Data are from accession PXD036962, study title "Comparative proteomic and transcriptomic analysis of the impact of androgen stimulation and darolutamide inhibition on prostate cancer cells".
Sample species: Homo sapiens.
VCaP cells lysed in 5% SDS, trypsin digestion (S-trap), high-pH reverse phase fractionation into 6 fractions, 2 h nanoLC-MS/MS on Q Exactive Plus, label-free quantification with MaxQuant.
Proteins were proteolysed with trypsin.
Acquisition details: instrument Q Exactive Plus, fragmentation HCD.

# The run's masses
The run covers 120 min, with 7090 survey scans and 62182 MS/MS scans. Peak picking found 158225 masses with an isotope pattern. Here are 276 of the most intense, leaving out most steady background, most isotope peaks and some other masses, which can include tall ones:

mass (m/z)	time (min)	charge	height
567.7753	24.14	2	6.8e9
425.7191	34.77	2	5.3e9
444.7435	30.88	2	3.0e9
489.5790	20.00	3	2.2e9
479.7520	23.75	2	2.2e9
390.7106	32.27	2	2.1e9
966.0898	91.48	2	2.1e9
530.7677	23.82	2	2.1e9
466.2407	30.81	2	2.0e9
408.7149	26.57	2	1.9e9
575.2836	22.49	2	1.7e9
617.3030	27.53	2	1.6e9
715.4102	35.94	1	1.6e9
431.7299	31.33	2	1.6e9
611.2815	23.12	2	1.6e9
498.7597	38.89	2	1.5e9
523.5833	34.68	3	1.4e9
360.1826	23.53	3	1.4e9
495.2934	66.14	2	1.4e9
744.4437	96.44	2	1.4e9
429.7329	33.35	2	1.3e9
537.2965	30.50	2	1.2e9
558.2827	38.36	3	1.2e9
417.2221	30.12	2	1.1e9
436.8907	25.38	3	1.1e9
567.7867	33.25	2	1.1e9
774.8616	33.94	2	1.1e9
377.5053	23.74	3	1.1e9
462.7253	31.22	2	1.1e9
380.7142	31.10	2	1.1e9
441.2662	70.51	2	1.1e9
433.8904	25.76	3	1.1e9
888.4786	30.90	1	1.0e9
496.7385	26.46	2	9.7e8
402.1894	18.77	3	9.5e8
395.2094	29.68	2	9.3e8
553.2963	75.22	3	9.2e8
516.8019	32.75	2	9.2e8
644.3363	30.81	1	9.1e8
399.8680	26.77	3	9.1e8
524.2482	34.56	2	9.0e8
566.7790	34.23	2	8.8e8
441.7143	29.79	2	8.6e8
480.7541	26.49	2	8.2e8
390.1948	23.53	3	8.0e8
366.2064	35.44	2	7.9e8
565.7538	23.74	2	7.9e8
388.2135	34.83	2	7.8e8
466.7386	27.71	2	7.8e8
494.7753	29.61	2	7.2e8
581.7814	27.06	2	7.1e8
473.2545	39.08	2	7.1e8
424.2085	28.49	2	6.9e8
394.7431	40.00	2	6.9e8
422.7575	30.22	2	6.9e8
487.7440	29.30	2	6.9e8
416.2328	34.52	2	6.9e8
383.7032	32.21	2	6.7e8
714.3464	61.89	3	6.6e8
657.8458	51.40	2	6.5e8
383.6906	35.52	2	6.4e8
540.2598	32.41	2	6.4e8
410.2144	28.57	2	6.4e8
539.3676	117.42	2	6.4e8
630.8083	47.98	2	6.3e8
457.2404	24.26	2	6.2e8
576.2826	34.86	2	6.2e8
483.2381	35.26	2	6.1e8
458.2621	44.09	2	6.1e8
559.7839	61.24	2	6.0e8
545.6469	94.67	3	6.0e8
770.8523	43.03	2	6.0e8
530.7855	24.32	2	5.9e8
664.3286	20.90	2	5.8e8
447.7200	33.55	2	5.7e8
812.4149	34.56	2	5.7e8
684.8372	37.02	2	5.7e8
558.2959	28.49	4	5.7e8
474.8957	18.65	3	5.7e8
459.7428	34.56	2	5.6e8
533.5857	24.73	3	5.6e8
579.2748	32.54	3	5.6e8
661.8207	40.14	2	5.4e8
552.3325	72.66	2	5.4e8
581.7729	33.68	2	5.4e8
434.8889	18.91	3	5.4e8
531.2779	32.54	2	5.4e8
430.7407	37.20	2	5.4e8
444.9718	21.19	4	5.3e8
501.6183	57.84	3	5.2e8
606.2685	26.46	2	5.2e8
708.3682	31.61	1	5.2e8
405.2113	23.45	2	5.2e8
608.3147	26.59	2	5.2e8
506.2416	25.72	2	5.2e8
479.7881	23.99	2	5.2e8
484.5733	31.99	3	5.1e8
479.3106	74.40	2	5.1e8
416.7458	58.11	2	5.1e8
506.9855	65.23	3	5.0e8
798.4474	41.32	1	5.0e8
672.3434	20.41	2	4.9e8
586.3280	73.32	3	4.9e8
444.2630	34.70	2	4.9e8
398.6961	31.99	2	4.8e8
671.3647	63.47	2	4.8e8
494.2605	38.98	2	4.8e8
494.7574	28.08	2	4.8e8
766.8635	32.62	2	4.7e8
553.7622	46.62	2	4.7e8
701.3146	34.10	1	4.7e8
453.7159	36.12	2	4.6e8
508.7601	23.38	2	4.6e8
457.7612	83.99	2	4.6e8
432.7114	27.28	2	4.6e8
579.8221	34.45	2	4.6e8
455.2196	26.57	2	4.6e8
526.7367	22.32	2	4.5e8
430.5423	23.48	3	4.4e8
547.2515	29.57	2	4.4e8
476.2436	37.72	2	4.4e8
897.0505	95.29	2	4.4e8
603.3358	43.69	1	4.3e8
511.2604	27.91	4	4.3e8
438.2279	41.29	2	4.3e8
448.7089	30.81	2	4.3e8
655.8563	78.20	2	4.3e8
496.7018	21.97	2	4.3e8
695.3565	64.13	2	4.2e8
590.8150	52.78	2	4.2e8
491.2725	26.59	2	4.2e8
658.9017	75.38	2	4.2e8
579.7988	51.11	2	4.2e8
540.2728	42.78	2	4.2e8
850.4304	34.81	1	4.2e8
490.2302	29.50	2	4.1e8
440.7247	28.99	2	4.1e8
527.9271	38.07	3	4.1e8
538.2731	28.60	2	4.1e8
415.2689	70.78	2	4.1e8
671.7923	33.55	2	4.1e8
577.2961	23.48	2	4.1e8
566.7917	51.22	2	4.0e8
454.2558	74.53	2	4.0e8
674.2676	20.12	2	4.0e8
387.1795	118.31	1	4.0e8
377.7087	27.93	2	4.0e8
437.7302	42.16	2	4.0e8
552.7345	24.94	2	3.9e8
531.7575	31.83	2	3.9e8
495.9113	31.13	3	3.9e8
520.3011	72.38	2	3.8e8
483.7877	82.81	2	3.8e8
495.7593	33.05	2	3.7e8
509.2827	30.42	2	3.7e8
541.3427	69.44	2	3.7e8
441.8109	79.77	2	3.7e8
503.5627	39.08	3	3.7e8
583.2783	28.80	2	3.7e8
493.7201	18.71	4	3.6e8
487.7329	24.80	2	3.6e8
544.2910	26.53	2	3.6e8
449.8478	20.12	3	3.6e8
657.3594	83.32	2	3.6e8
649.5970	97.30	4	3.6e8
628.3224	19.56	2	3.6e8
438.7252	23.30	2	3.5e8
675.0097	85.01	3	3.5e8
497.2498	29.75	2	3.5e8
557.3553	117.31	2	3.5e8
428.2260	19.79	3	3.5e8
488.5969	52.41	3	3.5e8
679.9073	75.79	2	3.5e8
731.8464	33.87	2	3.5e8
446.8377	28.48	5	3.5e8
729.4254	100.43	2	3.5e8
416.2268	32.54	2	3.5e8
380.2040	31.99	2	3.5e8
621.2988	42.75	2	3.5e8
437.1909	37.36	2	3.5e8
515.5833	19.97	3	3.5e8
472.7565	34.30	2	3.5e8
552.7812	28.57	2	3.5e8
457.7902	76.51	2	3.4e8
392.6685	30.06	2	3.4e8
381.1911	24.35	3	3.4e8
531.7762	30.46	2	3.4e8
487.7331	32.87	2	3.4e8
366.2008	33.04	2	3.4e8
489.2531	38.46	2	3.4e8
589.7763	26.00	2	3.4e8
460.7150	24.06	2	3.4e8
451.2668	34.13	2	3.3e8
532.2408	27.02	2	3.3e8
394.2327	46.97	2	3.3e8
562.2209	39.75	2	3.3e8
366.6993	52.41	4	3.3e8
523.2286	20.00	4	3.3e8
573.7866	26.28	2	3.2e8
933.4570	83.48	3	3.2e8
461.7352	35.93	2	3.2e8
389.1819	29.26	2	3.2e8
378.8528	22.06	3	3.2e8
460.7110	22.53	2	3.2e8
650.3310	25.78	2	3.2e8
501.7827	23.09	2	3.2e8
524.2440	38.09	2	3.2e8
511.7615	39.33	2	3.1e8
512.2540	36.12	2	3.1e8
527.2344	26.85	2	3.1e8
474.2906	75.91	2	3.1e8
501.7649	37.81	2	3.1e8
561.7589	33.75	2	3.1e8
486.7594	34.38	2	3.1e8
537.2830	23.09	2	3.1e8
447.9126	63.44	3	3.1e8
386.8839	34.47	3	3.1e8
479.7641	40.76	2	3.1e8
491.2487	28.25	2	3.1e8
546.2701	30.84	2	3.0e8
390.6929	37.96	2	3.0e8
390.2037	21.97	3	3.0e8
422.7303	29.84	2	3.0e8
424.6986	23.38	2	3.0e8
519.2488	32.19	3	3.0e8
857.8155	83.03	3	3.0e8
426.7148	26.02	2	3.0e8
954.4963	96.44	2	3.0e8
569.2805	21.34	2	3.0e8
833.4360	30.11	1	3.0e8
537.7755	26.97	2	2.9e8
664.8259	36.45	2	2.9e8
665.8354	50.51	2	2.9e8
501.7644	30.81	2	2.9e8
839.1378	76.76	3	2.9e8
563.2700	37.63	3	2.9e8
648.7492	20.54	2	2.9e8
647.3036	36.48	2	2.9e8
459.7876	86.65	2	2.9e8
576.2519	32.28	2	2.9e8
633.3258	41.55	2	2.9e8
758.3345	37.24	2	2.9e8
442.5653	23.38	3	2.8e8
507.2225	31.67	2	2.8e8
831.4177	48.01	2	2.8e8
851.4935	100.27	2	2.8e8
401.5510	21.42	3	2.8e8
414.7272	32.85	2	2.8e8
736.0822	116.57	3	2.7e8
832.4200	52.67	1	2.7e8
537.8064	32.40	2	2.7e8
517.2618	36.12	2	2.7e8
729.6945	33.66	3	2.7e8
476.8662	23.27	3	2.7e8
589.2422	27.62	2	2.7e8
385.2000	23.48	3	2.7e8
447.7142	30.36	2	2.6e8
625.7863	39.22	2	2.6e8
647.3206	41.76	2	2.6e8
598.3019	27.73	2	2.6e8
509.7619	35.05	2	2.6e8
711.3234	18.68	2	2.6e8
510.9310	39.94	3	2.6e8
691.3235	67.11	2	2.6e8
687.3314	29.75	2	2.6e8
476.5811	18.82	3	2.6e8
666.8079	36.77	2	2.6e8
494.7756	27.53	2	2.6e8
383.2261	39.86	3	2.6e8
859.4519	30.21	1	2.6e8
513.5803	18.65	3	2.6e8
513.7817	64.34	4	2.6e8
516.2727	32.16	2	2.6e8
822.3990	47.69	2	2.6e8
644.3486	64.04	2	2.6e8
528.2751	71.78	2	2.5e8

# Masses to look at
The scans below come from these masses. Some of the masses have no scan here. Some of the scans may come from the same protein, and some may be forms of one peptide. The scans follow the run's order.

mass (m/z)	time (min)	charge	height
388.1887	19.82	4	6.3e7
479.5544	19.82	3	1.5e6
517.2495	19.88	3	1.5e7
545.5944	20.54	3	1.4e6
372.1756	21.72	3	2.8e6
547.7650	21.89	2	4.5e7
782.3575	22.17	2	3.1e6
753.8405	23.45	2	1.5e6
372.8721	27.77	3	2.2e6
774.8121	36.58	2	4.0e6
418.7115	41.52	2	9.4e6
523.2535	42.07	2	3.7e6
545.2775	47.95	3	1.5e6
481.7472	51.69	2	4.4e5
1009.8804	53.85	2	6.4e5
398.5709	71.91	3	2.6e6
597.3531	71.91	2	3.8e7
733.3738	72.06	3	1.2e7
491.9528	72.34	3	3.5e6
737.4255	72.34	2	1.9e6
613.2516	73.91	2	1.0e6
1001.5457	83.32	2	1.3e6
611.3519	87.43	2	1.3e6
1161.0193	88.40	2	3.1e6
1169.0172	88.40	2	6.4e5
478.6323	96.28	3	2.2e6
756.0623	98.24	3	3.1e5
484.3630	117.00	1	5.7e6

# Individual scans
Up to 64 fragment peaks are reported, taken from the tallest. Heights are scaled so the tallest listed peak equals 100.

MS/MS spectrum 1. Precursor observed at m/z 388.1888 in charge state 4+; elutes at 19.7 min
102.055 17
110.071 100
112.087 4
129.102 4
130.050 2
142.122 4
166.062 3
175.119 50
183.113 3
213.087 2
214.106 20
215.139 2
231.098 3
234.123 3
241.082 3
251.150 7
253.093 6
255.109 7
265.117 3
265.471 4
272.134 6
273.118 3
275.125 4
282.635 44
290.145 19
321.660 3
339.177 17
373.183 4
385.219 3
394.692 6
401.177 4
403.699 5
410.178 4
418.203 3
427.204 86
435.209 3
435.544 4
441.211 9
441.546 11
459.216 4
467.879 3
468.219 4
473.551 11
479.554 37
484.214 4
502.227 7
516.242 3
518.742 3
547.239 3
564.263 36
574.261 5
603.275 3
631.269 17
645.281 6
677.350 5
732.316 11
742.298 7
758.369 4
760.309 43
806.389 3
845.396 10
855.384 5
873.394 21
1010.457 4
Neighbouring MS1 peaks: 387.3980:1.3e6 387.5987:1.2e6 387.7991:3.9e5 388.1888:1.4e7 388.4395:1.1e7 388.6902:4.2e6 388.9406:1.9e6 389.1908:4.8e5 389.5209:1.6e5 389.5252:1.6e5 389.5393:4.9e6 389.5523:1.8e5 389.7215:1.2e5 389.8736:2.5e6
Hits:
1. LDRETEELHHDR [confident]
From: Endothelial differentiation-related factor 1 (EDF1, O60869)
Identified fragments:
* 102.055 = E immonium
* 110.071 = H immonium
* 112.087 = R-NH3 immonium
* 175.119 = y1
* 213.087 = internal ET-H2O
* 214.106 = y3^2+
* 231.098 = internal ET
* 251.150 = internal LH
* 253.093 = internal HD
* 272.134 = y2-H2O
* 273.118 = y2-NH3
* 275.125 = internal HH
* 282.635 = y4^2+
* 290.145 = y2
* 339.177 = y5^2+
* 385.219 = b3
* 394.692 = y6-H2O^2+
* 401.177 = internal DRE
* 403.699 = y6^2+
* 410.178 = y3-NH3
* 427.204 = y3
* 441.211 = y10^3+
* 441.546 = y10^3+ 13C
* 459.216 = b11^3+
* 468.219 = y7^2+
* 479.554 = y11^3+
* 502.227 = internal DRET
* 516.242 = internal RETE
* 518.742 = y8^2+
* 547.239 = y4-NH3
* 564.263 = y4
* 574.261 = y9-H2O^2+
* 677.350 = y5
* 806.389 = y6
* 845.396 = a7
* 855.384 = b7-H2O
* 873.394 = b7

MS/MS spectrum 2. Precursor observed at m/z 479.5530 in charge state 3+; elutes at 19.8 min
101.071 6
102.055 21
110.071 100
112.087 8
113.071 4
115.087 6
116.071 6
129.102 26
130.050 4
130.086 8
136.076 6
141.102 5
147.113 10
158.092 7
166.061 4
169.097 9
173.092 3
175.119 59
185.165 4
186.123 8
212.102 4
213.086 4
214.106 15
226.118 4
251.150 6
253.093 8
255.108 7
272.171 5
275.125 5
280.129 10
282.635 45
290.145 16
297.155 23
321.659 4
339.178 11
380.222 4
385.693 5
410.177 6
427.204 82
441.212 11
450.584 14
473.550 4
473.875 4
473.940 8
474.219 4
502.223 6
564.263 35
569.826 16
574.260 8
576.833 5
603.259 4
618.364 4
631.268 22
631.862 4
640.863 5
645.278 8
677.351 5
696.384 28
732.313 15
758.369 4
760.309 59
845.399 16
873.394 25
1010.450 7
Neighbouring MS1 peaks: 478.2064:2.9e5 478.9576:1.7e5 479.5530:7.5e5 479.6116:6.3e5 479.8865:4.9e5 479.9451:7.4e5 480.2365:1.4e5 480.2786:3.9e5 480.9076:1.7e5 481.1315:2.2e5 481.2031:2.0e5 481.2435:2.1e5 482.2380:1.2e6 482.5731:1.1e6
Against scan 1, the neutral mass is about 113.09 Da lighter. The two peak together, so the shorter may have broken off the longer in the ion source. Recurring here: that scan's y2, y3, y3^2+, y4, y4^2+, y5, y5^2+ and y10^3+. Moved by the same mass: scan 1's b7 to 760.309 (b6 here).
Hits:
1. DRETEELHHDR [confident]
From: Endothelial differentiation-related factor 1 (EDF1, O60869)
Identified fragments:
* 102.055 = E immonium
* 110.071 = H immonium
* 112.087 = R-NH3 immonium
* 158.092 = y1-NH3
* 175.119 = y1
* 214.106 = y3^2+
* 251.150 = internal LH
* 253.093 = internal HD
* 255.108 = b2-NH3
* 275.125 = internal HH
* 282.635 = y4^2+
* 290.145 = y2
* 339.178 = y5^2+
* 410.177 = y3-NH3
* 427.204 = y3
* 441.212 = y10^3+
* 473.550 = prec-H2O^3+
* 473.875 = prec-NH3^3+
* 502.223 = b4
* 564.263 = y4
* 574.260 = b9^2+
* 631.268 = b5
* 677.351 = y5
* 732.313 = a6
* 760.309 = b6
* 845.399 = a7
* 873.394 = b7
* 1010.450 = b8

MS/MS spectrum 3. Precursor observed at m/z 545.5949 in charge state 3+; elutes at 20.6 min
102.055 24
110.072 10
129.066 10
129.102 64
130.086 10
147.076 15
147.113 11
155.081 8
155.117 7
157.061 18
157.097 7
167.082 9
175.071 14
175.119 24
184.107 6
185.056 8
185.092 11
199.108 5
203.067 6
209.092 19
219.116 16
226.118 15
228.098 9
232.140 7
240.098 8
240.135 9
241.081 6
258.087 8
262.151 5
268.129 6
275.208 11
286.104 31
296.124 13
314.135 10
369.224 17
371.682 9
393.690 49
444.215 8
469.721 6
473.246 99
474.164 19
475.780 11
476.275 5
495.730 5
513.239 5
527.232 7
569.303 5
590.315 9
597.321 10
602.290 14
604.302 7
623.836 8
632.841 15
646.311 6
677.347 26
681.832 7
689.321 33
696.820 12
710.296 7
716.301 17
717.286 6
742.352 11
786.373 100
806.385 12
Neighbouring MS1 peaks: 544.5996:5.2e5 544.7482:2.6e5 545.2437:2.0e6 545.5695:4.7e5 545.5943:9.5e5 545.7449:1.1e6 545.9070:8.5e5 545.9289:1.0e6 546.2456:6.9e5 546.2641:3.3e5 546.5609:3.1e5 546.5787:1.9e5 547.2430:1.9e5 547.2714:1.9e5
Hits:
1. NKPC[+57.0215]TDLESGEEKK [fairly confident]
From: N-acetylneuraminate (7)9-O-acetyltransferase (CASD1, Q96PB1)
Identified fragments:
* 102.055 = E immonium
* 129.102 = y1-H2O
* 130.086 = y1-NH3
* 147.113 = y1
* 226.118 = b2-NH3
* 275.208 = y2
* 590.315 = y5
* 677.347 = y6
* 696.820 = y12^2+
* 716.301 = b6
* 806.385 = y7

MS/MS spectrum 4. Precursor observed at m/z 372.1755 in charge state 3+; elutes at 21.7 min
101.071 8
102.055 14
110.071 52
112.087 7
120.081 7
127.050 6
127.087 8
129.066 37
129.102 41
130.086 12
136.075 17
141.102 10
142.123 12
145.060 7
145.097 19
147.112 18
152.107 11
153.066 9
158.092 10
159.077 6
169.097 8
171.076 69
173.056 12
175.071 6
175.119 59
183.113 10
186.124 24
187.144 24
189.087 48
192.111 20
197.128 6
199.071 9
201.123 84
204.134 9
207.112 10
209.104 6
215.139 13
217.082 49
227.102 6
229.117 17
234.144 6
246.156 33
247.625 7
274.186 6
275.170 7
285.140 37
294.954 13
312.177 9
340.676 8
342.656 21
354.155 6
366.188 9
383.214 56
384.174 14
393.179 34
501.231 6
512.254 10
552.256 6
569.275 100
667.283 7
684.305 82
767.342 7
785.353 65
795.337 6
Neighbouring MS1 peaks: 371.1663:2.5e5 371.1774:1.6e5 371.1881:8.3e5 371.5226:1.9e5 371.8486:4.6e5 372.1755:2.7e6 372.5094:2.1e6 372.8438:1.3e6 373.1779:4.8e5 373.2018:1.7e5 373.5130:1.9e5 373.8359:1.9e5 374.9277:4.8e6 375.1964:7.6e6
Hits:
1. TDLSYLC[+57.0215]SR [doubtful]
From: Phosphorylase b kinase regulatory subunit alpha, skeletal muscle isoform (PHKA1, P46020), if the peptide is right
Identified fragments:
* 112.087 = R-NH3 immonium
* 136.075 = Y immonium
* 158.092 = y1-NH3
* 175.119 = y1
* 189.087 = a2
* 199.071 = b2-H2O
* 217.082 = b2
* 384.174 = y6-H2O^2+
* 393.179 = y6^2+
* 767.342 = y6-H2O
* 785.353 = y6

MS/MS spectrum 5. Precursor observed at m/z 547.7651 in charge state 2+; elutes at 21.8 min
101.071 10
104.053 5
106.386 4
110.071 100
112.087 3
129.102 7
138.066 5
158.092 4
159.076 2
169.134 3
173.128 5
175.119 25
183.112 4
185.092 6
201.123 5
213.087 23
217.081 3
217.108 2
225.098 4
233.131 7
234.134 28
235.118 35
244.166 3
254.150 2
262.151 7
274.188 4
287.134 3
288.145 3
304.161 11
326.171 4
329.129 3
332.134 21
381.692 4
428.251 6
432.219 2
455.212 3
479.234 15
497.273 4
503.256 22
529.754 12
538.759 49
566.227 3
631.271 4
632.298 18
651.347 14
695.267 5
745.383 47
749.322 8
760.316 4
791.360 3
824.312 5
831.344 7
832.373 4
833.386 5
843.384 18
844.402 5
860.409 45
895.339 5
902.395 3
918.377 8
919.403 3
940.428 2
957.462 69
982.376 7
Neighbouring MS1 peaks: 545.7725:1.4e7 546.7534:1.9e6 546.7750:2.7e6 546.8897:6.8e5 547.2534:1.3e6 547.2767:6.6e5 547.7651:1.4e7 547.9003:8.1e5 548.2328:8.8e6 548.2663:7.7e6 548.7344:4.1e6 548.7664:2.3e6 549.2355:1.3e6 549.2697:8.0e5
Hits:
1. HPDIEAQER [confident]
From: Lanosterol synthase (LSS, P48449)
Identified fragments:
* 101.071 = Q immonium
* 110.071 = H immonium
* 112.087 = R-NH3 immonium
* 158.092 = y1-NH3
* 175.119 = y1
* 185.092 = internal PD-CO
* 213.087 = internal PD
* 217.108 = b2-H2O
* 235.118 = b2
* 287.134 = y2-NH3
* 304.161 = y2
* 326.171 = internal PDI
* 332.134 = b3-H2O
* 432.219 = y3
* 455.212 = internal PDIE
* 479.234 = y8^2+
* 503.256 = y4
* 538.759 = prec-H2O^2+
* 632.298 = y5
* 745.383 = y6
* 791.360 = b7
* 843.384 = y7-NH3
* 860.409 = y7
* 902.395 = b8-H2O
* 940.428 = y8-NH3
* 957.462 = y8

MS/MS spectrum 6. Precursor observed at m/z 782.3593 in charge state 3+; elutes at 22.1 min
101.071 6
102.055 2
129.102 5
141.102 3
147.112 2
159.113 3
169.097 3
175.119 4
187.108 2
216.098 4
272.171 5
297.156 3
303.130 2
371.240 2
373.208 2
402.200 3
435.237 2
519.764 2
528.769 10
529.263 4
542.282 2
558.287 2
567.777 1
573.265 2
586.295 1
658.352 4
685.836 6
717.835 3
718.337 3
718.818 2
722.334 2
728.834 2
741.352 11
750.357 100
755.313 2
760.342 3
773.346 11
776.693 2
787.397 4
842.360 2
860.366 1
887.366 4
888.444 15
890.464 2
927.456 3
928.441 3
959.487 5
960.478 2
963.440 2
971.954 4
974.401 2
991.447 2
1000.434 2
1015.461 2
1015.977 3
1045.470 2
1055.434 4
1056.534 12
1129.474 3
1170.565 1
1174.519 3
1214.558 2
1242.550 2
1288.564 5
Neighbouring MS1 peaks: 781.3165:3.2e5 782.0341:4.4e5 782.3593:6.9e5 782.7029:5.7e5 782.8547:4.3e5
Hits:
1. VSQSPSKDSEENPATEERPEK as its M+1 isotope [fairly confident]
From: Syntaxin-18 (STX18, Q9P2W9)
Identified fragments:
* 101.071 = Q immonium
* 102.055 = E immonium
* 129.102 = y1-H2O
* 147.112 = y1
* 159.113 = a2
* 169.097 = b2-H2O
* 187.108 = b2
* 297.156 = b3-H2O
* 303.130 = internal SQS
* 373.208 = y3
* 402.200 = b4
* 519.764 = y9-H2O^2+
* 528.769 = y9^2+
* 658.352 = y5
* 728.834 = b14^2+
* 787.397 = y6
* 888.444 = y7
* 959.487 = y8
* 963.440 = y17-NH3^2+
* 971.954 = y17^2+
* 1015.461 = y18^2+
* 1045.470 = b10
* 1056.534 = y9
* 1170.565 = y10
* 1174.519 = b11
* 1288.564 = b12

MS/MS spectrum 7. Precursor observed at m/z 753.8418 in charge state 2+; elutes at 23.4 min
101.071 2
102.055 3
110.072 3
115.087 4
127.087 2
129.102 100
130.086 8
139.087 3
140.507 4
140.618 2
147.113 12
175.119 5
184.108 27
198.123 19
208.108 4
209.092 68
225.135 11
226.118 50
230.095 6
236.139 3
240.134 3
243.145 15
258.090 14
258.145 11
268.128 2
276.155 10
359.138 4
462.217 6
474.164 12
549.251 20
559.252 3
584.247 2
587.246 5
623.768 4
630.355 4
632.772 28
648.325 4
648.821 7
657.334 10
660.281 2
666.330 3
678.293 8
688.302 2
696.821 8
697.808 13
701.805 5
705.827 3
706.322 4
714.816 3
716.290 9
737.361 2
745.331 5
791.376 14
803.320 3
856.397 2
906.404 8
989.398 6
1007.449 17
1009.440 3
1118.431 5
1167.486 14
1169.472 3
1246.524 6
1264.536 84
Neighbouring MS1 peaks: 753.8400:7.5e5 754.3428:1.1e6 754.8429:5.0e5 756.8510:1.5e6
Relative to scan 3, this peptide measures about 128.09 Da lighter. The peaks in common include that scan's y1. Shifted by that mass, divided by the ion's charge: that scan's y5 to 462.217 (y4 here), y6 to 549.251 (y5 here), y7 to 678.293 (y6 here), y12^2+ to 632.772 (y11^2+ here).
Hits:
1. NKPC[+57.0215]TDLESGEEK [confident]
From: N-acetylneuraminate (7)9-O-acetyltransferase (CASD1, Q96PB1)
Identified fragments:
* 102.055 = E immonium
* 129.102 = y1-H2O
* 130.086 = y1-NH3
* 147.113 = y1
* 225.135 = b2-H2O
* 226.118 = b2-NH3
* 230.095 = internal PC[+57.0215]-CO
* 243.145 = b2
* 258.090 = internal PC[+57.0215]
* 258.145 = y2-H2O
* 276.155 = y2
* 359.138 = internal PC[+57.0215]T
* 462.217 = y4
* 474.164 = internal PC[+57.0215]TD
* 549.251 = y5
* 584.247 = y10^2+
* 587.246 = internal PC[+57.0215]TDL
* 623.768 = y11-H2O^2+
* 632.772 = y11^2+
* 660.281 = y6-H2O
* 678.293 = y6
* 688.302 = y12-NH3^2+
* 696.821 = y12^2+
* 716.290 = internal PC[+57.0215]TDLE
* 745.331 = prec-NH3^2+
* 791.376 = y7
* 906.404 = y8
* 1007.449 = y9
* 1167.486 = y10
* 1246.524 = y11-H2O
* 1264.536 = y11

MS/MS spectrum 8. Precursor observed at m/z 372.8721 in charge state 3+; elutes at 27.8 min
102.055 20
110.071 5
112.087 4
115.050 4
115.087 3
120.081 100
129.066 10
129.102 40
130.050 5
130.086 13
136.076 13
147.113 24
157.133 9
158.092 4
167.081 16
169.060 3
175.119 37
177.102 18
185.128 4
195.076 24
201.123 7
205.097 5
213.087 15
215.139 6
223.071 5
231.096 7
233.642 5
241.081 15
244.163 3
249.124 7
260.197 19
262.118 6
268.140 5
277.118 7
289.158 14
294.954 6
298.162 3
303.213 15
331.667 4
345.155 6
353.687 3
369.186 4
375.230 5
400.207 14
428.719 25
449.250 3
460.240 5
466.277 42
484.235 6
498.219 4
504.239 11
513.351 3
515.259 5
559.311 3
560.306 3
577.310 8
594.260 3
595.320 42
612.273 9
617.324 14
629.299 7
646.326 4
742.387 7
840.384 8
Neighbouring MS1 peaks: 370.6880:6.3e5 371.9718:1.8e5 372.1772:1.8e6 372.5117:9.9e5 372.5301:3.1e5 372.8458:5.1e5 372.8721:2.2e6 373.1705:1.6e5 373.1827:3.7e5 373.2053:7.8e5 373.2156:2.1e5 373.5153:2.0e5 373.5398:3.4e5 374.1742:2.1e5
Hits:
1. QRTENIDIK [confident]
From: Geranylgeranyl pyrophosphate synthase (GGPS1, O95749)
Identified fragments:
* 102.055 = E immonium
* 112.087 = R-NH3 immonium
* 129.102 = y1-H2O
* 130.086 = y1-NH3
* 147.113 = y1
* 249.124 = b4-H2O^2+
* 260.197 = y2
* 268.140 = b2-NH3
* 369.186 = b3-NH3
* 375.230 = y3
* 515.259 = b4
* 612.273 = b5-NH3
* 629.299 = b5
* 742.387 = b6
* 840.384 = b7-NH3

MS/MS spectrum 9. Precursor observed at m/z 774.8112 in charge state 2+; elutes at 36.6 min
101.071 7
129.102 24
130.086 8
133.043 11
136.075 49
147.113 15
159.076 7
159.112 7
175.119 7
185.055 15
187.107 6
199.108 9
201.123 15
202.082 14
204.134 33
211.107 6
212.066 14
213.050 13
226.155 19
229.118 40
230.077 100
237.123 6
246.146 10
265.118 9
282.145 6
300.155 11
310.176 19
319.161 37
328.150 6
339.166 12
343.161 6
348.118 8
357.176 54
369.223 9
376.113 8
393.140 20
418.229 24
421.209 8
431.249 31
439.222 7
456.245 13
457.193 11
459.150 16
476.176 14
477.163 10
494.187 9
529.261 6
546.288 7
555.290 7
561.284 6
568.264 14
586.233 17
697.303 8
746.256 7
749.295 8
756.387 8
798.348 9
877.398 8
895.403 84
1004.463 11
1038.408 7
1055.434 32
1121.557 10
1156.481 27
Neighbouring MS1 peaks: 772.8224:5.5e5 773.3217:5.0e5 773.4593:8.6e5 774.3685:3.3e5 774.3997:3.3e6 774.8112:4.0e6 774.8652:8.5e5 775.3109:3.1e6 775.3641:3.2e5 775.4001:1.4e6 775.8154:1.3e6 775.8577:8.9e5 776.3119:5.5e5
Hits:
1. DNYTC[+57.0215]PTEEEYK [confident]
From: Geranylgeranyl pyrophosphate synthase (GGPS1, O95749)
Identified fragments:
* 129.102 = y1-H2O
* 130.086 = y1-NH3
* 133.043 = C(cam) immonium
* 136.075 = Y immonium
* 147.113 = y1
* 199.108 = internal PT
* 202.082 = a2
* 212.066 = b2-H2O
* 213.050 = b2-NH3
* 230.077 = b2
* 237.123 = internal YT-CO
* 265.118 = internal YT
* 310.176 = y2
* 328.150 = internal PTE
* 376.113 = b3-NH3
* 393.140 = b3
* 421.209 = y3-H2O
* 439.222 = y3
* 457.193 = internal PTEE
* 476.176 = b4-H2O
* 477.163 = b4-NH3
* 494.187 = b4
* 568.264 = y4
* 586.233 = internal PTEEE
* 697.303 = y5
* 749.295 = internal PTEEEY
* 798.348 = y6
* 877.398 = y7-H2O
* 895.403 = y7
* 1038.408 = y8-NH3
* 1055.434 = y8
* 1156.481 = y9

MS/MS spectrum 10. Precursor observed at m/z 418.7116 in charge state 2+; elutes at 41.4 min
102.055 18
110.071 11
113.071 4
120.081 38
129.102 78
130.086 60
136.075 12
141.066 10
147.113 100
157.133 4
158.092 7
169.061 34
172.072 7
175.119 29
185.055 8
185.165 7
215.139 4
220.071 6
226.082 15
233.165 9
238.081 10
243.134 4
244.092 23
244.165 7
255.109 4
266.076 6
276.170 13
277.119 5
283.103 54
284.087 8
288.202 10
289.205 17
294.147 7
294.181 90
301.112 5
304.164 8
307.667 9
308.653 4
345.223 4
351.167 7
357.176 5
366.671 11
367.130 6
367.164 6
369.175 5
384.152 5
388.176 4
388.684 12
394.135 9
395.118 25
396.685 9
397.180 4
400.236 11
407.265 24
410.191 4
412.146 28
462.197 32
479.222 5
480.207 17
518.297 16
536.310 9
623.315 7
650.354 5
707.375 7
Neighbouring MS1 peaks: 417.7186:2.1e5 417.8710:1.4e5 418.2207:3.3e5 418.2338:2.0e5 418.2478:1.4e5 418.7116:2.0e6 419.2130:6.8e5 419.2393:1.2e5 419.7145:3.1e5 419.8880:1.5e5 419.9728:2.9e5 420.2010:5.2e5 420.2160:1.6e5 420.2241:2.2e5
Hits:
1. EGNELFK [confident]
From: Protein unc-45 homolog A (UNC45A, Q9H3U1)
Identified fragments:
* 102.055 = a1
* 120.081 = F immonium
* 129.102 = y1-H2O
* 130.086 = y1-NH3
* 147.113 = y1
* 169.061 = b2-H2O
* 172.072 = internal GN
* 215.139 = internal EL-CO
* 226.082 = internal NE-H2O
* 243.134 = internal EL
* 244.092 = internal NE
* 276.170 = y2-H2O
* 283.103 = b3-H2O
* 284.087 = b3-NH3
* 294.181 = y2
* 301.112 = b3
* 357.176 = internal NEL
* 407.265 = y3
* 410.191 = prec-NH3^2+
* 412.146 = b4-H2O
* 518.297 = y4-H2O
* 536.310 = y4
* 650.354 = y5
* 707.375 = y6

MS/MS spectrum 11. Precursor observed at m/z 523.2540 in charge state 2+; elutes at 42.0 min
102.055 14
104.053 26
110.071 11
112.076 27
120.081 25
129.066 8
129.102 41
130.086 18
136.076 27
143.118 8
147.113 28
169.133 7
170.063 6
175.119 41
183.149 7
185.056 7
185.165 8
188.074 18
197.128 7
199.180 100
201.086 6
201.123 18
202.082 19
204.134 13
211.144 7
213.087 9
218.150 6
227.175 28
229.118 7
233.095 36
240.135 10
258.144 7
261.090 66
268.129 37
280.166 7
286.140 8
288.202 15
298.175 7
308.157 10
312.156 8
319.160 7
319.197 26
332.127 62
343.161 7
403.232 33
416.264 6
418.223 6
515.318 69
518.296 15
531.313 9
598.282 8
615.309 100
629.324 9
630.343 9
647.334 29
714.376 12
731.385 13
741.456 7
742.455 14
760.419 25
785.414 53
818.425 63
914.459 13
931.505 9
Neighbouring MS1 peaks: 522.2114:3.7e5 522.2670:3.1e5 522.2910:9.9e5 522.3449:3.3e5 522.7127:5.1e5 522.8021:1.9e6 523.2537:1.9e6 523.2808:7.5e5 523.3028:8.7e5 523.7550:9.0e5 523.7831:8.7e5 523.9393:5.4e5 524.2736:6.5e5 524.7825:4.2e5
Hits:
1. MEAVPDVER [confident]
From: (E3-independent) E2 ubiquitin-conjugating enzyme (UBE2O, Q9C0C9)
Identified fragments:
* 102.055 = E immonium
* 104.053 = M immonium
* 175.119 = y1
* 233.095 = a2
* 261.090 = b2
* 308.157 = y5^2+
* 312.156 = internal VPD
* 332.127 = b3
* 403.232 = y3
* 598.282 = y5-NH3
* 615.309 = y5
* 714.376 = y6
* 785.414 = y7
* 914.459 = y8

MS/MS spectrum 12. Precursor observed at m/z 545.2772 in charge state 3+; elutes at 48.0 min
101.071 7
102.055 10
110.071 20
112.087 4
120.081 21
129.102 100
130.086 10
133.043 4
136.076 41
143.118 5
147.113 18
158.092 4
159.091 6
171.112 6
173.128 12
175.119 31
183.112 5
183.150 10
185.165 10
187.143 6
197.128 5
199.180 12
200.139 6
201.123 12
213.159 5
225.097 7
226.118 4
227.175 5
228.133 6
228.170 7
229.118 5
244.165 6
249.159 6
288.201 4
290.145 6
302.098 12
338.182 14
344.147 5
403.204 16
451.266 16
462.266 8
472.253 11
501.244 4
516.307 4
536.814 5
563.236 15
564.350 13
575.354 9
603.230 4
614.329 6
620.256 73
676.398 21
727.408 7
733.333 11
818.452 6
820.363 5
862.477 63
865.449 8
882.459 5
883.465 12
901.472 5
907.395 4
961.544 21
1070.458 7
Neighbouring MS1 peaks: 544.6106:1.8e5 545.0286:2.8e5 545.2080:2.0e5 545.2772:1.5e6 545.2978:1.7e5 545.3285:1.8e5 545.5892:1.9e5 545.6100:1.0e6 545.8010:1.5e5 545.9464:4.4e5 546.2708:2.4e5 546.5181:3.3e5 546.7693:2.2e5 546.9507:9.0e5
Hits:
1. ILSHIYSSLGC[+57.0215]NNR [confident]
From: Phosphorylase b kinase regulatory subunit alpha, skeletal muscle isoform (PHKA1, P46020)
Identified fragments:
* 110.071 = H immonium
* 112.087 = R-NH3 immonium
* 133.043 = C(cam) immonium
* 136.076 = Y immonium
* 158.092 = y1-NH3
* 175.119 = y1
* 199.180 = a2
* 227.175 = b2
* 338.182 = internal LSH
* 403.204 = y3
* 451.266 = b4
* 501.244 = internal SHIY
* 563.236 = y4
* 564.350 = b5
* 603.230 = y5-NH3
* 620.256 = y5
* 727.408 = b6
* 733.333 = y6
* 820.363 = y7
* 883.465 = b8-H2O
* 901.472 = b8
* 907.395 = y8
* 1070.458 = y9

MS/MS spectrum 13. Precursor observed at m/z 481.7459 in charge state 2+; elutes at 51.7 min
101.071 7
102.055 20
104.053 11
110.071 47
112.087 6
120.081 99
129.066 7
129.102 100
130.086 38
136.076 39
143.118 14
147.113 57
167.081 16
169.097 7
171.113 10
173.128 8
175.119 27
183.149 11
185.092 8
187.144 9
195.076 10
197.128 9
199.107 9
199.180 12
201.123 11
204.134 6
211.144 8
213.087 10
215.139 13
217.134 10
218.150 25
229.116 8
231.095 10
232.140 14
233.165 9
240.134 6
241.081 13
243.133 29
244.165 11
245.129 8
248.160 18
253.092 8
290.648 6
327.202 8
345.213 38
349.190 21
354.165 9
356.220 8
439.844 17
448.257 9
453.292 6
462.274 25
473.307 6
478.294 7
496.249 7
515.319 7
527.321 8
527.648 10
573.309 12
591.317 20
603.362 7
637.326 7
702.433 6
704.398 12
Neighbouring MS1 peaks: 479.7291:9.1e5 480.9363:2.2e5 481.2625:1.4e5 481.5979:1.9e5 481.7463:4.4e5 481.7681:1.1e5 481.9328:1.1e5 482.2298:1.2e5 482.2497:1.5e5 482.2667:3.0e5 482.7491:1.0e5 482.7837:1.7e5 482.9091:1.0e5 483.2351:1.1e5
Hits:
1. EELELMAK [confident]
From: Isoform 2 of Myomegalin (PDE4DIP, Q5VU43-2) (or a close relative)
Identified fragments:
* 102.055 = a1
* 104.053 = M immonium
* 129.102 = y1-H2O
* 130.086 = y1-NH3
* 147.113 = y1
* 201.123 = y2-NH3
* 218.150 = y2
* 231.095 = a2
* 241.081 = b2-H2O
* 349.190 = y3
* 354.165 = b3-H2O
* 356.220 = internal LEL
* 462.274 = y4
* 573.309 = y5-H2O
* 591.317 = y5
* 704.398 = y6

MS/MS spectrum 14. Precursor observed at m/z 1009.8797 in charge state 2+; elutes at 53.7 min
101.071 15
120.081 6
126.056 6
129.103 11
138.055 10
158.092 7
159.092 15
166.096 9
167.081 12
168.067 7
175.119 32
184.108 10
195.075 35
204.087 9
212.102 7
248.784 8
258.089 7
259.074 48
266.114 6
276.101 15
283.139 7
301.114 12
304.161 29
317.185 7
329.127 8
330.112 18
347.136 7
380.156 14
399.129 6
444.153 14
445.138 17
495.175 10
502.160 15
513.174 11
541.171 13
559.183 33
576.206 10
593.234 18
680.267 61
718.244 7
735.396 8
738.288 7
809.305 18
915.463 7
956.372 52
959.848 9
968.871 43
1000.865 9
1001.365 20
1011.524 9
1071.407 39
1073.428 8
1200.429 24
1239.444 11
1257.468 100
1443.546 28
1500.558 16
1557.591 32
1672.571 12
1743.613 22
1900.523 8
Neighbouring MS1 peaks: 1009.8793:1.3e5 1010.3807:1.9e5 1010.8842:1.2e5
Hits:
1. QM[+15.9949]ADGGWGEDFESC[+57.0215]EER [confident]
From: Lanosterol synthase (LSS, P48449)
Identified fragments:
* 101.071 = a1
* 120.081 = F immonium
* 158.092 = y1-NH3
* 159.092 = W immonium
* 175.119 = y1
* 212.102 = b2-CH4SO
* 258.089 = b2-H2O
* 259.074 = b2-NH3
* 276.101 = b2
* 283.139 = b3-CH4SO
* 301.114 = internal ADGG
* 304.161 = y2
* 329.127 = b3-H2O
* 330.112 = b3-NH3
* 347.136 = b3
* 444.153 = b4-H2O
* 445.138 = b4-NH3
* 502.160 = b5-NH3
* 559.183 = b6-NH3
* 576.206 = b6
* 593.234 = y4
* 680.267 = y5
* 809.305 = y6
* 956.372 = y7
* 1000.865 = prec-H2O^2+
* 1001.365 = prec-NH3^2+
* 1071.407 = y8
* 1200.429 = y9
* 1239.444 = y10-H2O
* 1257.468 = y10
* 1443.546 = y11
* 1500.558 = y12
* 1557.591 = y13

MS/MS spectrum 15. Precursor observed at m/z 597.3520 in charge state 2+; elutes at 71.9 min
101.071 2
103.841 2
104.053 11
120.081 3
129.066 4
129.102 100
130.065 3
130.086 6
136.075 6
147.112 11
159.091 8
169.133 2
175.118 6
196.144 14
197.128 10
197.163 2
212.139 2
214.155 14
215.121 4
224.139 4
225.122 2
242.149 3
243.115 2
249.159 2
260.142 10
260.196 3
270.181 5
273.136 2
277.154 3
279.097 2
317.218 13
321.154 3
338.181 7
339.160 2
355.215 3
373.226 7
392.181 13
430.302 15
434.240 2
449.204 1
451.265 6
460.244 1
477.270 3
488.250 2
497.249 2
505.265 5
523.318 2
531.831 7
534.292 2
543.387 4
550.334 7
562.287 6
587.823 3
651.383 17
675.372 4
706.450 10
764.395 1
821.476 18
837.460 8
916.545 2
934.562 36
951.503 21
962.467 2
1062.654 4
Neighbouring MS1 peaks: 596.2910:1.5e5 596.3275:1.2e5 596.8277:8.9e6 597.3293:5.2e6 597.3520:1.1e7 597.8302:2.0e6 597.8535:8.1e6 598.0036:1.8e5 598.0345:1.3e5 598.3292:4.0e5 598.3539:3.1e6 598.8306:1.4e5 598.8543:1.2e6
Hits:
1. MKLDYILGLK [confident]
From: Small ribosomal subunit protein uS4 (RPS9, P46781)
Identified fragments:
* 104.053 = M immonium
* 129.102 = y1-H2O
* 130.086 = y1-NH3
* 136.075 = Y immonium
* 147.112 = y1
* 243.115 = b2-NH3
* 260.142 = b2
* 260.196 = y2
* 317.218 = y3
* 355.215 = b3-H2O
* 373.226 = b3
* 392.181 = internal LDY
* 430.302 = y4
* 488.250 = b4
* 505.265 = internal LDYI
* 523.318 = y9-NH3^2+
* 531.831 = y9^2+
* 543.387 = y5
* 706.450 = y6
* 764.395 = b6
* 821.476 = y7
* 916.545 = y8-H2O
* 934.562 = y8
* 1062.654 = y9

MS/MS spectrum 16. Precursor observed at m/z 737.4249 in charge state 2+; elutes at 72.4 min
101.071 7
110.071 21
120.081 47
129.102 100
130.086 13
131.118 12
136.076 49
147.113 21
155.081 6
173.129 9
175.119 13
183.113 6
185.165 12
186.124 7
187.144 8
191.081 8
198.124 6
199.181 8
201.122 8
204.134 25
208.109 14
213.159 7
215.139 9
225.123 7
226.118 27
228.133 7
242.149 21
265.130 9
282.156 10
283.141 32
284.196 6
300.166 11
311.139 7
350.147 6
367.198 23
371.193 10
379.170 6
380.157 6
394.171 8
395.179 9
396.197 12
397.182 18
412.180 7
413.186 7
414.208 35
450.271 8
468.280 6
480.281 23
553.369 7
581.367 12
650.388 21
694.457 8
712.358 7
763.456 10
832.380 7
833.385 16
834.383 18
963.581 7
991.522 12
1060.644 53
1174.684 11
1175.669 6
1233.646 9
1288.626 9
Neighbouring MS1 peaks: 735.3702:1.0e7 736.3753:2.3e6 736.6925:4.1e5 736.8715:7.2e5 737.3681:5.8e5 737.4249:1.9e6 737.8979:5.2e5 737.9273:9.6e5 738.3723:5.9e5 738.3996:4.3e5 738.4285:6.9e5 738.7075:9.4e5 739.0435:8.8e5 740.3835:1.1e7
Hits:
1. GNKNPSLLGILYGK [confident]
From: 1-acyl-sn-glycerol-3-phosphate acyltransferase gamma (AGPAT3, Q9NRZ7)
Identified fragments:
* 129.102 = y1-H2O
* 130.086 = y1-NH3
* 136.076 = Y immonium
* 147.113 = y1
* 186.124 = y2-H2O
* 204.134 = y2
* 282.156 = b3-H2O
* 283.141 = b3-NH3
* 284.196 = internal LLG
* 300.166 = b3
* 367.198 = y3
* 396.197 = b4-H2O
* 397.182 = b4-NH3
* 414.208 = b4
* 468.280 = internal PSLLG
* 480.281 = y4
* 581.367 = internal PSLLGI
* 650.388 = y6
* 963.581 = y9
* 1060.644 = y10
* 1174.684 = y11

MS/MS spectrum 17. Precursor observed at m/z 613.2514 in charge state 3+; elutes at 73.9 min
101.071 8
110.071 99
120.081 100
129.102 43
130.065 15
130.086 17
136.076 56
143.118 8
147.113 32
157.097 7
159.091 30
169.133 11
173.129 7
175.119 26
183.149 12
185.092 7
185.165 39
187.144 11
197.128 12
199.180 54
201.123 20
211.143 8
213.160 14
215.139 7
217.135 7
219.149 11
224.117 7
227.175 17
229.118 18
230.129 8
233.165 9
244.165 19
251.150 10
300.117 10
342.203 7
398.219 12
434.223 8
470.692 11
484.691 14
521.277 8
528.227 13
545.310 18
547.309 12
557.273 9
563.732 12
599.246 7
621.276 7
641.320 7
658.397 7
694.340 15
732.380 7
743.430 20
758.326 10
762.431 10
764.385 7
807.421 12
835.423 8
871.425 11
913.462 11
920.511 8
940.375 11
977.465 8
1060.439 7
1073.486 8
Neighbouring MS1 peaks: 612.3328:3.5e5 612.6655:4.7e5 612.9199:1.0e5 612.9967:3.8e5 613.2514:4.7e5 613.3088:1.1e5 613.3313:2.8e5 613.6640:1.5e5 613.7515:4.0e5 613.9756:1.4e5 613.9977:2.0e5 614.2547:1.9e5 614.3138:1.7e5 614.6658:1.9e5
Hits: unidentified

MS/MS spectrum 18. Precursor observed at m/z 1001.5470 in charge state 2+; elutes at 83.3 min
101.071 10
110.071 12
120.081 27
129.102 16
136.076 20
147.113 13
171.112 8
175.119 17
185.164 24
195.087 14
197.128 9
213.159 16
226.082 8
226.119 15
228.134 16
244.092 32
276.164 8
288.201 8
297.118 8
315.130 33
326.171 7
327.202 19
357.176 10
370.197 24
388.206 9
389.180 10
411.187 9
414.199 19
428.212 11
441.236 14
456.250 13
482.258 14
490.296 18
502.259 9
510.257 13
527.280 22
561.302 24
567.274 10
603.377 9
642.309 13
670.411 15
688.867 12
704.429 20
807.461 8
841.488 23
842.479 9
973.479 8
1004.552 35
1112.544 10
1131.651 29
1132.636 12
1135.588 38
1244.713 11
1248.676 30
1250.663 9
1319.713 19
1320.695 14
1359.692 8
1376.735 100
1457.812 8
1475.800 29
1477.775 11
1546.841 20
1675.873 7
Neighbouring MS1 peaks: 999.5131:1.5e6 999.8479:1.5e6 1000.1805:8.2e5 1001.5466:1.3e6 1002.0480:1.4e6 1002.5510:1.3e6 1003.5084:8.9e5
Hits:
1. VLNEAVGALMYHTITLTR [confident]
From: C-terminal-binding protein 1 (CTBP1, Q13363)
Identified fragments:
* 110.071 = H immonium
* 136.076 = Y immonium
* 171.112 = internal AV
* 175.119 = y1
* 185.164 = a2
* 213.159 = b2
* 226.082 = internal NE-H2O
* 228.134 = internal LN
* 244.092 = internal NE
* 276.164 = y2
* 297.118 = internal NEA-H2O
* 315.130 = internal NEA
* 327.202 = b3
* 357.176 = internal LNE
* 414.199 = internal NEAV
* 428.212 = internal LNEA
* 456.250 = b4
* 490.296 = y4
* 510.257 = b5-NH3
* 527.280 = b5
* 603.377 = y5
* 688.867 = y12^2+
* 704.429 = y6
* 841.488 = y7
* 1004.552 = y8
* 1135.588 = y9
* 1248.676 = y10
* 1319.713 = y11
* 1359.692 = y12-NH3
* 1376.735 = y12
* 1475.800 = y13
* 1546.841 = y14
* 1675.873 = y15

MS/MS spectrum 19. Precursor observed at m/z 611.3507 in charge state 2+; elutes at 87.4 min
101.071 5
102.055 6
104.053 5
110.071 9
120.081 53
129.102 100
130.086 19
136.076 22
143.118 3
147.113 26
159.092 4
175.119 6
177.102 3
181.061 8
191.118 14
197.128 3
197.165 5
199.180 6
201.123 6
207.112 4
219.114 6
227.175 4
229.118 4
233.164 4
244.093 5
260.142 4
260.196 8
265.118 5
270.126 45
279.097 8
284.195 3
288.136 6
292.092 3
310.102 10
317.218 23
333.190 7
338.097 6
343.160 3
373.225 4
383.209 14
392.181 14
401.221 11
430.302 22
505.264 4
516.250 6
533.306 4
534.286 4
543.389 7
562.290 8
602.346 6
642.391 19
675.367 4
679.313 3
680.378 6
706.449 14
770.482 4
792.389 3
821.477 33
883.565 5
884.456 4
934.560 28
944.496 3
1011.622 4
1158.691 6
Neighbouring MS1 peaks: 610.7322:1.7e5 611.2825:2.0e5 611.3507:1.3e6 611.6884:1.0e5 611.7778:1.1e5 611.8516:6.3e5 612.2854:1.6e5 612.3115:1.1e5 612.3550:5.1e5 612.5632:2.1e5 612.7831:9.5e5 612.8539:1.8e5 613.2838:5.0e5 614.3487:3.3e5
Compared with scan 15, this peptide measures about 28.00 Da heavier. The peaks in common include scan 15's y1, y2, y3, y4, y5, y6, y7 and y8. Moved by the same mass: scan 15's b2 to 288.136, b3 to 401.221, b4 to 516.250, b6 to 792.389.
Hits:
1. [+27.9949]-MKLDYILGLK [fairly confident]
From: Small ribosomal subunit protein uS4 (RPS9, P46781)
Identified fragments:
* 104.053 = M immonium
* 129.102 = y1-H2O
* 130.086 = y1-NH3
* 136.076 = Y immonium
* 147.113 = y1
* 199.180 = internal IL-CO
* 201.123 = internal LD-CO
* 227.175 = internal IL
* 229.118 = internal LD
* 260.142 = a2
* 260.196 = y2
* 270.126 = b2-H2O
* 279.097 = internal DY
* 284.195 = internal ILG
* 288.136 = b2
* 317.218 = y3
* 373.225 = a3
* 383.209 = b3-H2O
* 392.181 = internal LDY
* 401.221 = b3
* 430.302 = y4
* 505.264 = internal LDYI
* 516.250 = b4
* 543.389 = y5
* 602.346 = prec-H2O^2+
* 679.313 = b5
* 706.449 = y6
* 792.389 = b6
* 821.477 = y7
* 934.560 = y8
* 944.496 = b8-H2O

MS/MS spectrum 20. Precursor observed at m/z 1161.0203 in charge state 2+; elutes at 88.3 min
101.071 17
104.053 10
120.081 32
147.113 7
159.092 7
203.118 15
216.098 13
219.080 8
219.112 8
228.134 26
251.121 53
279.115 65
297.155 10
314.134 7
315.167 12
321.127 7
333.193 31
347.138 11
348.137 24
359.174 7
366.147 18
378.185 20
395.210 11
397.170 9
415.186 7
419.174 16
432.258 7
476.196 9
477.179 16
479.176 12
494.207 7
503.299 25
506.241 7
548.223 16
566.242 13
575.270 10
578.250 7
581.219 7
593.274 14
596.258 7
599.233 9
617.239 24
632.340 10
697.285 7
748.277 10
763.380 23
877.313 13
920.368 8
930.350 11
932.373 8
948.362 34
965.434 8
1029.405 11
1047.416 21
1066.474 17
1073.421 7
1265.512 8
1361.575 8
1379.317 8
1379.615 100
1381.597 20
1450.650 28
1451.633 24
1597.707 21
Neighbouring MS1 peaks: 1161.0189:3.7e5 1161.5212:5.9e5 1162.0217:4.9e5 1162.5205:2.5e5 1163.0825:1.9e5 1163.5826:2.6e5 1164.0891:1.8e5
Hits:
1. FMVQSMFAPTDTSDMEAVWK [confident]
From: Vesicle-associated membrane protein-associated protein B/C (VAPB, O95292)
Identified fragments:
* 101.071 = Q immonium
* 104.053 = M immonium
* 120.081 = F immonium
* 147.113 = y1
* 159.092 = W immonium
* 216.098 = internal QS
* 219.080 = internal SM
* 219.112 = internal FA
* 228.134 = internal VQ
* 251.121 = a2
* 279.115 = b2
* 297.155 = internal VQS-H2O
* 314.134 = internal PTD
* 315.167 = internal VQS
* 333.193 = y2
* 347.138 = internal QSM
* 348.137 = internal SMF-H2O
* 359.174 = internal MVQ
* 366.147 = internal SMF
* 378.185 = b3
* 432.258 = y3
* 494.207 = internal QSMF
* 503.299 = y4
* 506.241 = b4
* 575.270 = b5-H2O
* 593.274 = b5
* 617.239 = internal PTDTSD
* 632.340 = y5
* 763.380 = y6
* 965.434 = y8
* 1066.474 = y9
* 1379.615 = y12
* 1450.650 = y13
* 1597.707 = y14

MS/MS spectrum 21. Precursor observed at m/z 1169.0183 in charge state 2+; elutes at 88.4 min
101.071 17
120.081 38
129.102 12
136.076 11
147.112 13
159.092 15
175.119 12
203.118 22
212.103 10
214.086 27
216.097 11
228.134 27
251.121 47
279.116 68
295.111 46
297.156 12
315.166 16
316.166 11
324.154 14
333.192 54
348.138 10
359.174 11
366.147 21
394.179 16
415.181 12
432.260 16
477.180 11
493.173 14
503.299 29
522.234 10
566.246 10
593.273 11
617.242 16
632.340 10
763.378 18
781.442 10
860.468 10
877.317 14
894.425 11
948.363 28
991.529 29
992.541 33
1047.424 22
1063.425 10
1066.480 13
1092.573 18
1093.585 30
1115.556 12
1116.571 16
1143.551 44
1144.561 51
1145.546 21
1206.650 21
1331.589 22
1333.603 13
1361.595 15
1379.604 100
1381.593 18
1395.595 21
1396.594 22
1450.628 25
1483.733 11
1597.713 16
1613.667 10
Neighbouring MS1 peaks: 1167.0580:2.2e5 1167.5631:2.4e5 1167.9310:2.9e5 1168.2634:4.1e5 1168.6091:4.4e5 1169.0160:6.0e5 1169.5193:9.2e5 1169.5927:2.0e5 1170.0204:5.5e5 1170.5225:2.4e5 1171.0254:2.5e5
Relative to scan 20, this peptide measures about 16.00 Da heavier. The peaks in common include scan 20's y2, y3, y4, y5, y6, y9, y12 and y14. Moved by the same mass: that scan's b2 to 295.111, b3 to 394.179, b4 to 522.234.
Hits:
1. FM[+15.9949]VQSMFAPTDTSDMEAVWK [fairly confident]
2. FMVQSM[+15.9949]FAPTDTSDMEAVWK [doubtful]
The site of the modification is ambiguous.
From: Vesicle-associated membrane protein-associated protein B/C (VAPB, O95292)
Identified fragments (best match):
* 101.071 = Q immonium
* 120.081 = F immonium
* 129.102 = y1-H2O
* 147.112 = y1
* 159.092 = W immonium
* 295.111 = b2
* 297.156 = internal VQS-H2O
* 315.166 = internal VQS
* 316.166 = y2-NH3
* 333.192 = y2
* 348.138 = internal SMF-H2O
* 366.147 = internal SMF
* 394.179 = b3
* 415.181 = internal PTDT
* 432.260 = y3
* 503.299 = y4
* 522.234 = b4
* 617.242 = internal PTDTSD
* 632.340 = y5
* 763.378 = y6
* 1066.480 = y9
* 1361.595 = y12-H2O
* 1379.604 = y12
* 1597.713 = y14

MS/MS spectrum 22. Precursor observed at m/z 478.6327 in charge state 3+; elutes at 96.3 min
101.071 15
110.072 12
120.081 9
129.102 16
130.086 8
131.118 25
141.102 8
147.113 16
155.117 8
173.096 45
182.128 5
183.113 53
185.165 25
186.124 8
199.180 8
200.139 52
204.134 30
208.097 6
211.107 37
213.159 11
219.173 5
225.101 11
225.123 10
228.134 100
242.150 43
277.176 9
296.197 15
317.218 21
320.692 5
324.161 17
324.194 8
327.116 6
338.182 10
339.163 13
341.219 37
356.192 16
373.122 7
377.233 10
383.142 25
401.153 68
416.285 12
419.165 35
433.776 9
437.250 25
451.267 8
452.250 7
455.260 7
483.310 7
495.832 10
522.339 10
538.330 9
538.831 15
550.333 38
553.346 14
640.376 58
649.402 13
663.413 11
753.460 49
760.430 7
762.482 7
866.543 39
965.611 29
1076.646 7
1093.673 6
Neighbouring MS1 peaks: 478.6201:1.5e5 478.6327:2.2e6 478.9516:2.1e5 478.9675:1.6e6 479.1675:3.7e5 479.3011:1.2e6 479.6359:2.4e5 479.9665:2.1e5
Hits:
1. LNLQVLLSHVLGK [confident]
From: Isoform 2 of Myomegalin (PDE4DIP, Q5VU43-2) (or a close relative)
Identified fragments:
* 101.071 = Q immonium
* 110.072 = H immonium
* 129.102 = y1-H2O
* 130.086 = y1-NH3
* 147.113 = y1
* 185.165 = internal VL-CO
* 186.124 = y2-H2O
* 200.139 = a2
* 204.134 = y2
* 211.107 = b2-NH3
* 213.159 = internal VL
* 228.134 = b2
* 242.150 = internal LQ
* 277.176 = y5^2+
* 317.218 = y3
* 320.692 = y6^2+
* 324.194 = b3-NH3
* 338.182 = internal LSH
* 341.219 = b3
* 356.192 = internal NLQ
* 377.233 = y7^2+
* 416.285 = y4
* 433.776 = y8^2+
* 437.250 = internal LSHV
* 451.267 = b4-H2O
* 452.250 = b4-NH3
* 455.260 = internal NLQV
* 483.310 = y9^2+
* 538.330 = y10-H2O^2+
* 538.831 = y10-NH3^2+
* 550.333 = b5-H2O
* 553.346 = y5
* 640.376 = y6
* 663.413 = b6-H2O
* 753.460 = y7
* 866.543 = y8
* 965.611 = y9
* 1076.646 = y10-NH3
* 1093.673 = y10

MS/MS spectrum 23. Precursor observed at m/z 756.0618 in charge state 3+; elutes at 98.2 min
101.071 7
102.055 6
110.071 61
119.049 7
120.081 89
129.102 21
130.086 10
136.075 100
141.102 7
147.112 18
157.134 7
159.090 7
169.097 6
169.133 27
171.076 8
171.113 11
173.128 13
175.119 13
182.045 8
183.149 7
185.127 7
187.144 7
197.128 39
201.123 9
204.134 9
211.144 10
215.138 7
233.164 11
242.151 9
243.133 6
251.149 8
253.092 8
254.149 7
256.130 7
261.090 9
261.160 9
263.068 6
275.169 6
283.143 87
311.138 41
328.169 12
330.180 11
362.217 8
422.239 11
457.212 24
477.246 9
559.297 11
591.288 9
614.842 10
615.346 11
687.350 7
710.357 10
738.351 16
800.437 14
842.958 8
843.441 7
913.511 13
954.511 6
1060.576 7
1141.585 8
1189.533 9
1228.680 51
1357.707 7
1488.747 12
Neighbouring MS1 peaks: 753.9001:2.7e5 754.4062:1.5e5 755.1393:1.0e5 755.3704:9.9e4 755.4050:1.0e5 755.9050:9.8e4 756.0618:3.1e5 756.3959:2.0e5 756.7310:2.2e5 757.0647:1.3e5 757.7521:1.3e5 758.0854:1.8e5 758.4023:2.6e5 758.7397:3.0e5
Hits:
1. YFLGTPVMEPAFIIQHFAGK [confident]
From: Unconventional myosin-IXb (MYO9B, Q13459)
Identified fragments:
* 101.071 = Q immonium
* 102.055 = E immonium
* 110.071 = H immonium
* 120.081 = F immonium
* 129.102 = y1-H2O
* 130.086 = y1-NH3
* 136.075 = Y immonium
* 141.102 = internal PA-CO
* 147.112 = y1
* 169.097 = internal PA
* 169.133 = internal PV-CO
* 171.113 = internal LG
* 197.128 = internal PV
* 204.134 = y2
* 233.164 = internal FL-CO
* 242.151 = internal IQ
* 256.130 = internal GTP
* 261.090 = internal ME
* 261.160 = internal FL
* 275.169 = y3
* 283.143 = a2
* 311.138 = b2
* 328.169 = internal PVM
* 422.239 = y4
* 457.212 = internal PVME
* 559.297 = y5
* 614.842 = y11^2+
* 615.346 = y11^2+ 13C
* 687.350 = y6
* 800.437 = y7
* 842.958 = y15^2+
* 913.511 = y8
* 1060.576 = y9
* 1228.680 = y11
* 1357.707 = y12
* 1488.747 = y13

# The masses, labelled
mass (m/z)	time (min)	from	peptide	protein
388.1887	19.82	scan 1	LDRETEELHHDR	EDF1
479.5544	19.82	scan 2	DRETEELHHDR	EDF1
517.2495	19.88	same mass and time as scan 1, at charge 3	LDRETEELHHDR	EDF1
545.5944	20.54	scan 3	NKPC[+57.0215]TDLESGEEKK	CASD1
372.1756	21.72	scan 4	TDLSYLC[+57.0215]SR (only a guess)	PHKA1, if the peptide is right
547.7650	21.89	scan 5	HPDIEAQER	LSS
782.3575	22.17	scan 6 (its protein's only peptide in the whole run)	VSQSPSKDSEENPATEERPEK as its M+1 isotope	STX18 (rests on one peptide)
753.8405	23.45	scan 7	NKPC[+57.0215]TDLESGEEK	CASD1
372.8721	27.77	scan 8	QRTENIDIK	GGPS1
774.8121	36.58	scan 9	DNYTC[+57.0215]PTEEEYK	GGPS1
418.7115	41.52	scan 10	EGNELFK	UNC45A
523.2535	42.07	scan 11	MEAVPDVER	UBE2O
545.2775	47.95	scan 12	ILSHIYSSLGC[+57.0215]NNR	PHKA1
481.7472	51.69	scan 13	EELELMAK	PDE4DIP (or a close relative)
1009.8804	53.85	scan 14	QM[+15.9949]ADGGWGEDFESC[+57.0215]EER	LSS
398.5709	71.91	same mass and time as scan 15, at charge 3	MKLDYILGLK	RPS9
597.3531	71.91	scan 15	MKLDYILGLK	RPS9
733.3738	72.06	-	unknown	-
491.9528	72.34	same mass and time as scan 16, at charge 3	GNKNPSLLGILYGK	AGPAT3
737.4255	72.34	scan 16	GNKNPSLLGILYGK	AGPAT3
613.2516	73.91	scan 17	unknown	-
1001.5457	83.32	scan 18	VLNEAVGALMYHTITLTR	CTBP1
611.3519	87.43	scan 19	[+27.9949]-MKLDYILGLK	RPS9
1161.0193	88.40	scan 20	FMVQSMFAPTDTSDMEAVWK	VAPB
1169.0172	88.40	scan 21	FM[+15.9949]VQSMFAPTDTSDMEAVWK (site uncertain)	VAPB
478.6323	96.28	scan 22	LNLQVLLSHVLGK	PDE4DIP (or a close relative)
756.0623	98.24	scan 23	YFLGTPVMEPAFIIQHFAGK	MYO9B
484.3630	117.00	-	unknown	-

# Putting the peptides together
- Scans 1 and 2: 2 peptides of Endothelial differentiation-related factor 1 (EDF1, O60869). These scans cover residues 61-72 of its 148 residues.
- Scans 3 and 7: 2 peptides of N-acetylneuraminate (7)9-O-acetyltransferase (CASD1, Q96PB1). These scans cover residues 341-354 of its 797 residues.
- Scans 5 and 14: 2 peptides of Lanosterol synthase (LSS, P48449). These scans cover residues 623-639 and 664-672 of its 732 residues.
- Scans 8 and 9: 2 peptides of Geranylgeranyl pyrophosphate synthase (GGPS1, O95749). These scans cover residues 134-145 and 236-244 of its 300 residues.
- Scans 13 and 22: 2 peptides of Isoform 2 of Myomegalin (PDE4DIP, Q5VU43-2). These scans cover residues 27-39 and 923-930 of its 1132 residues. Each could also come from a close relative.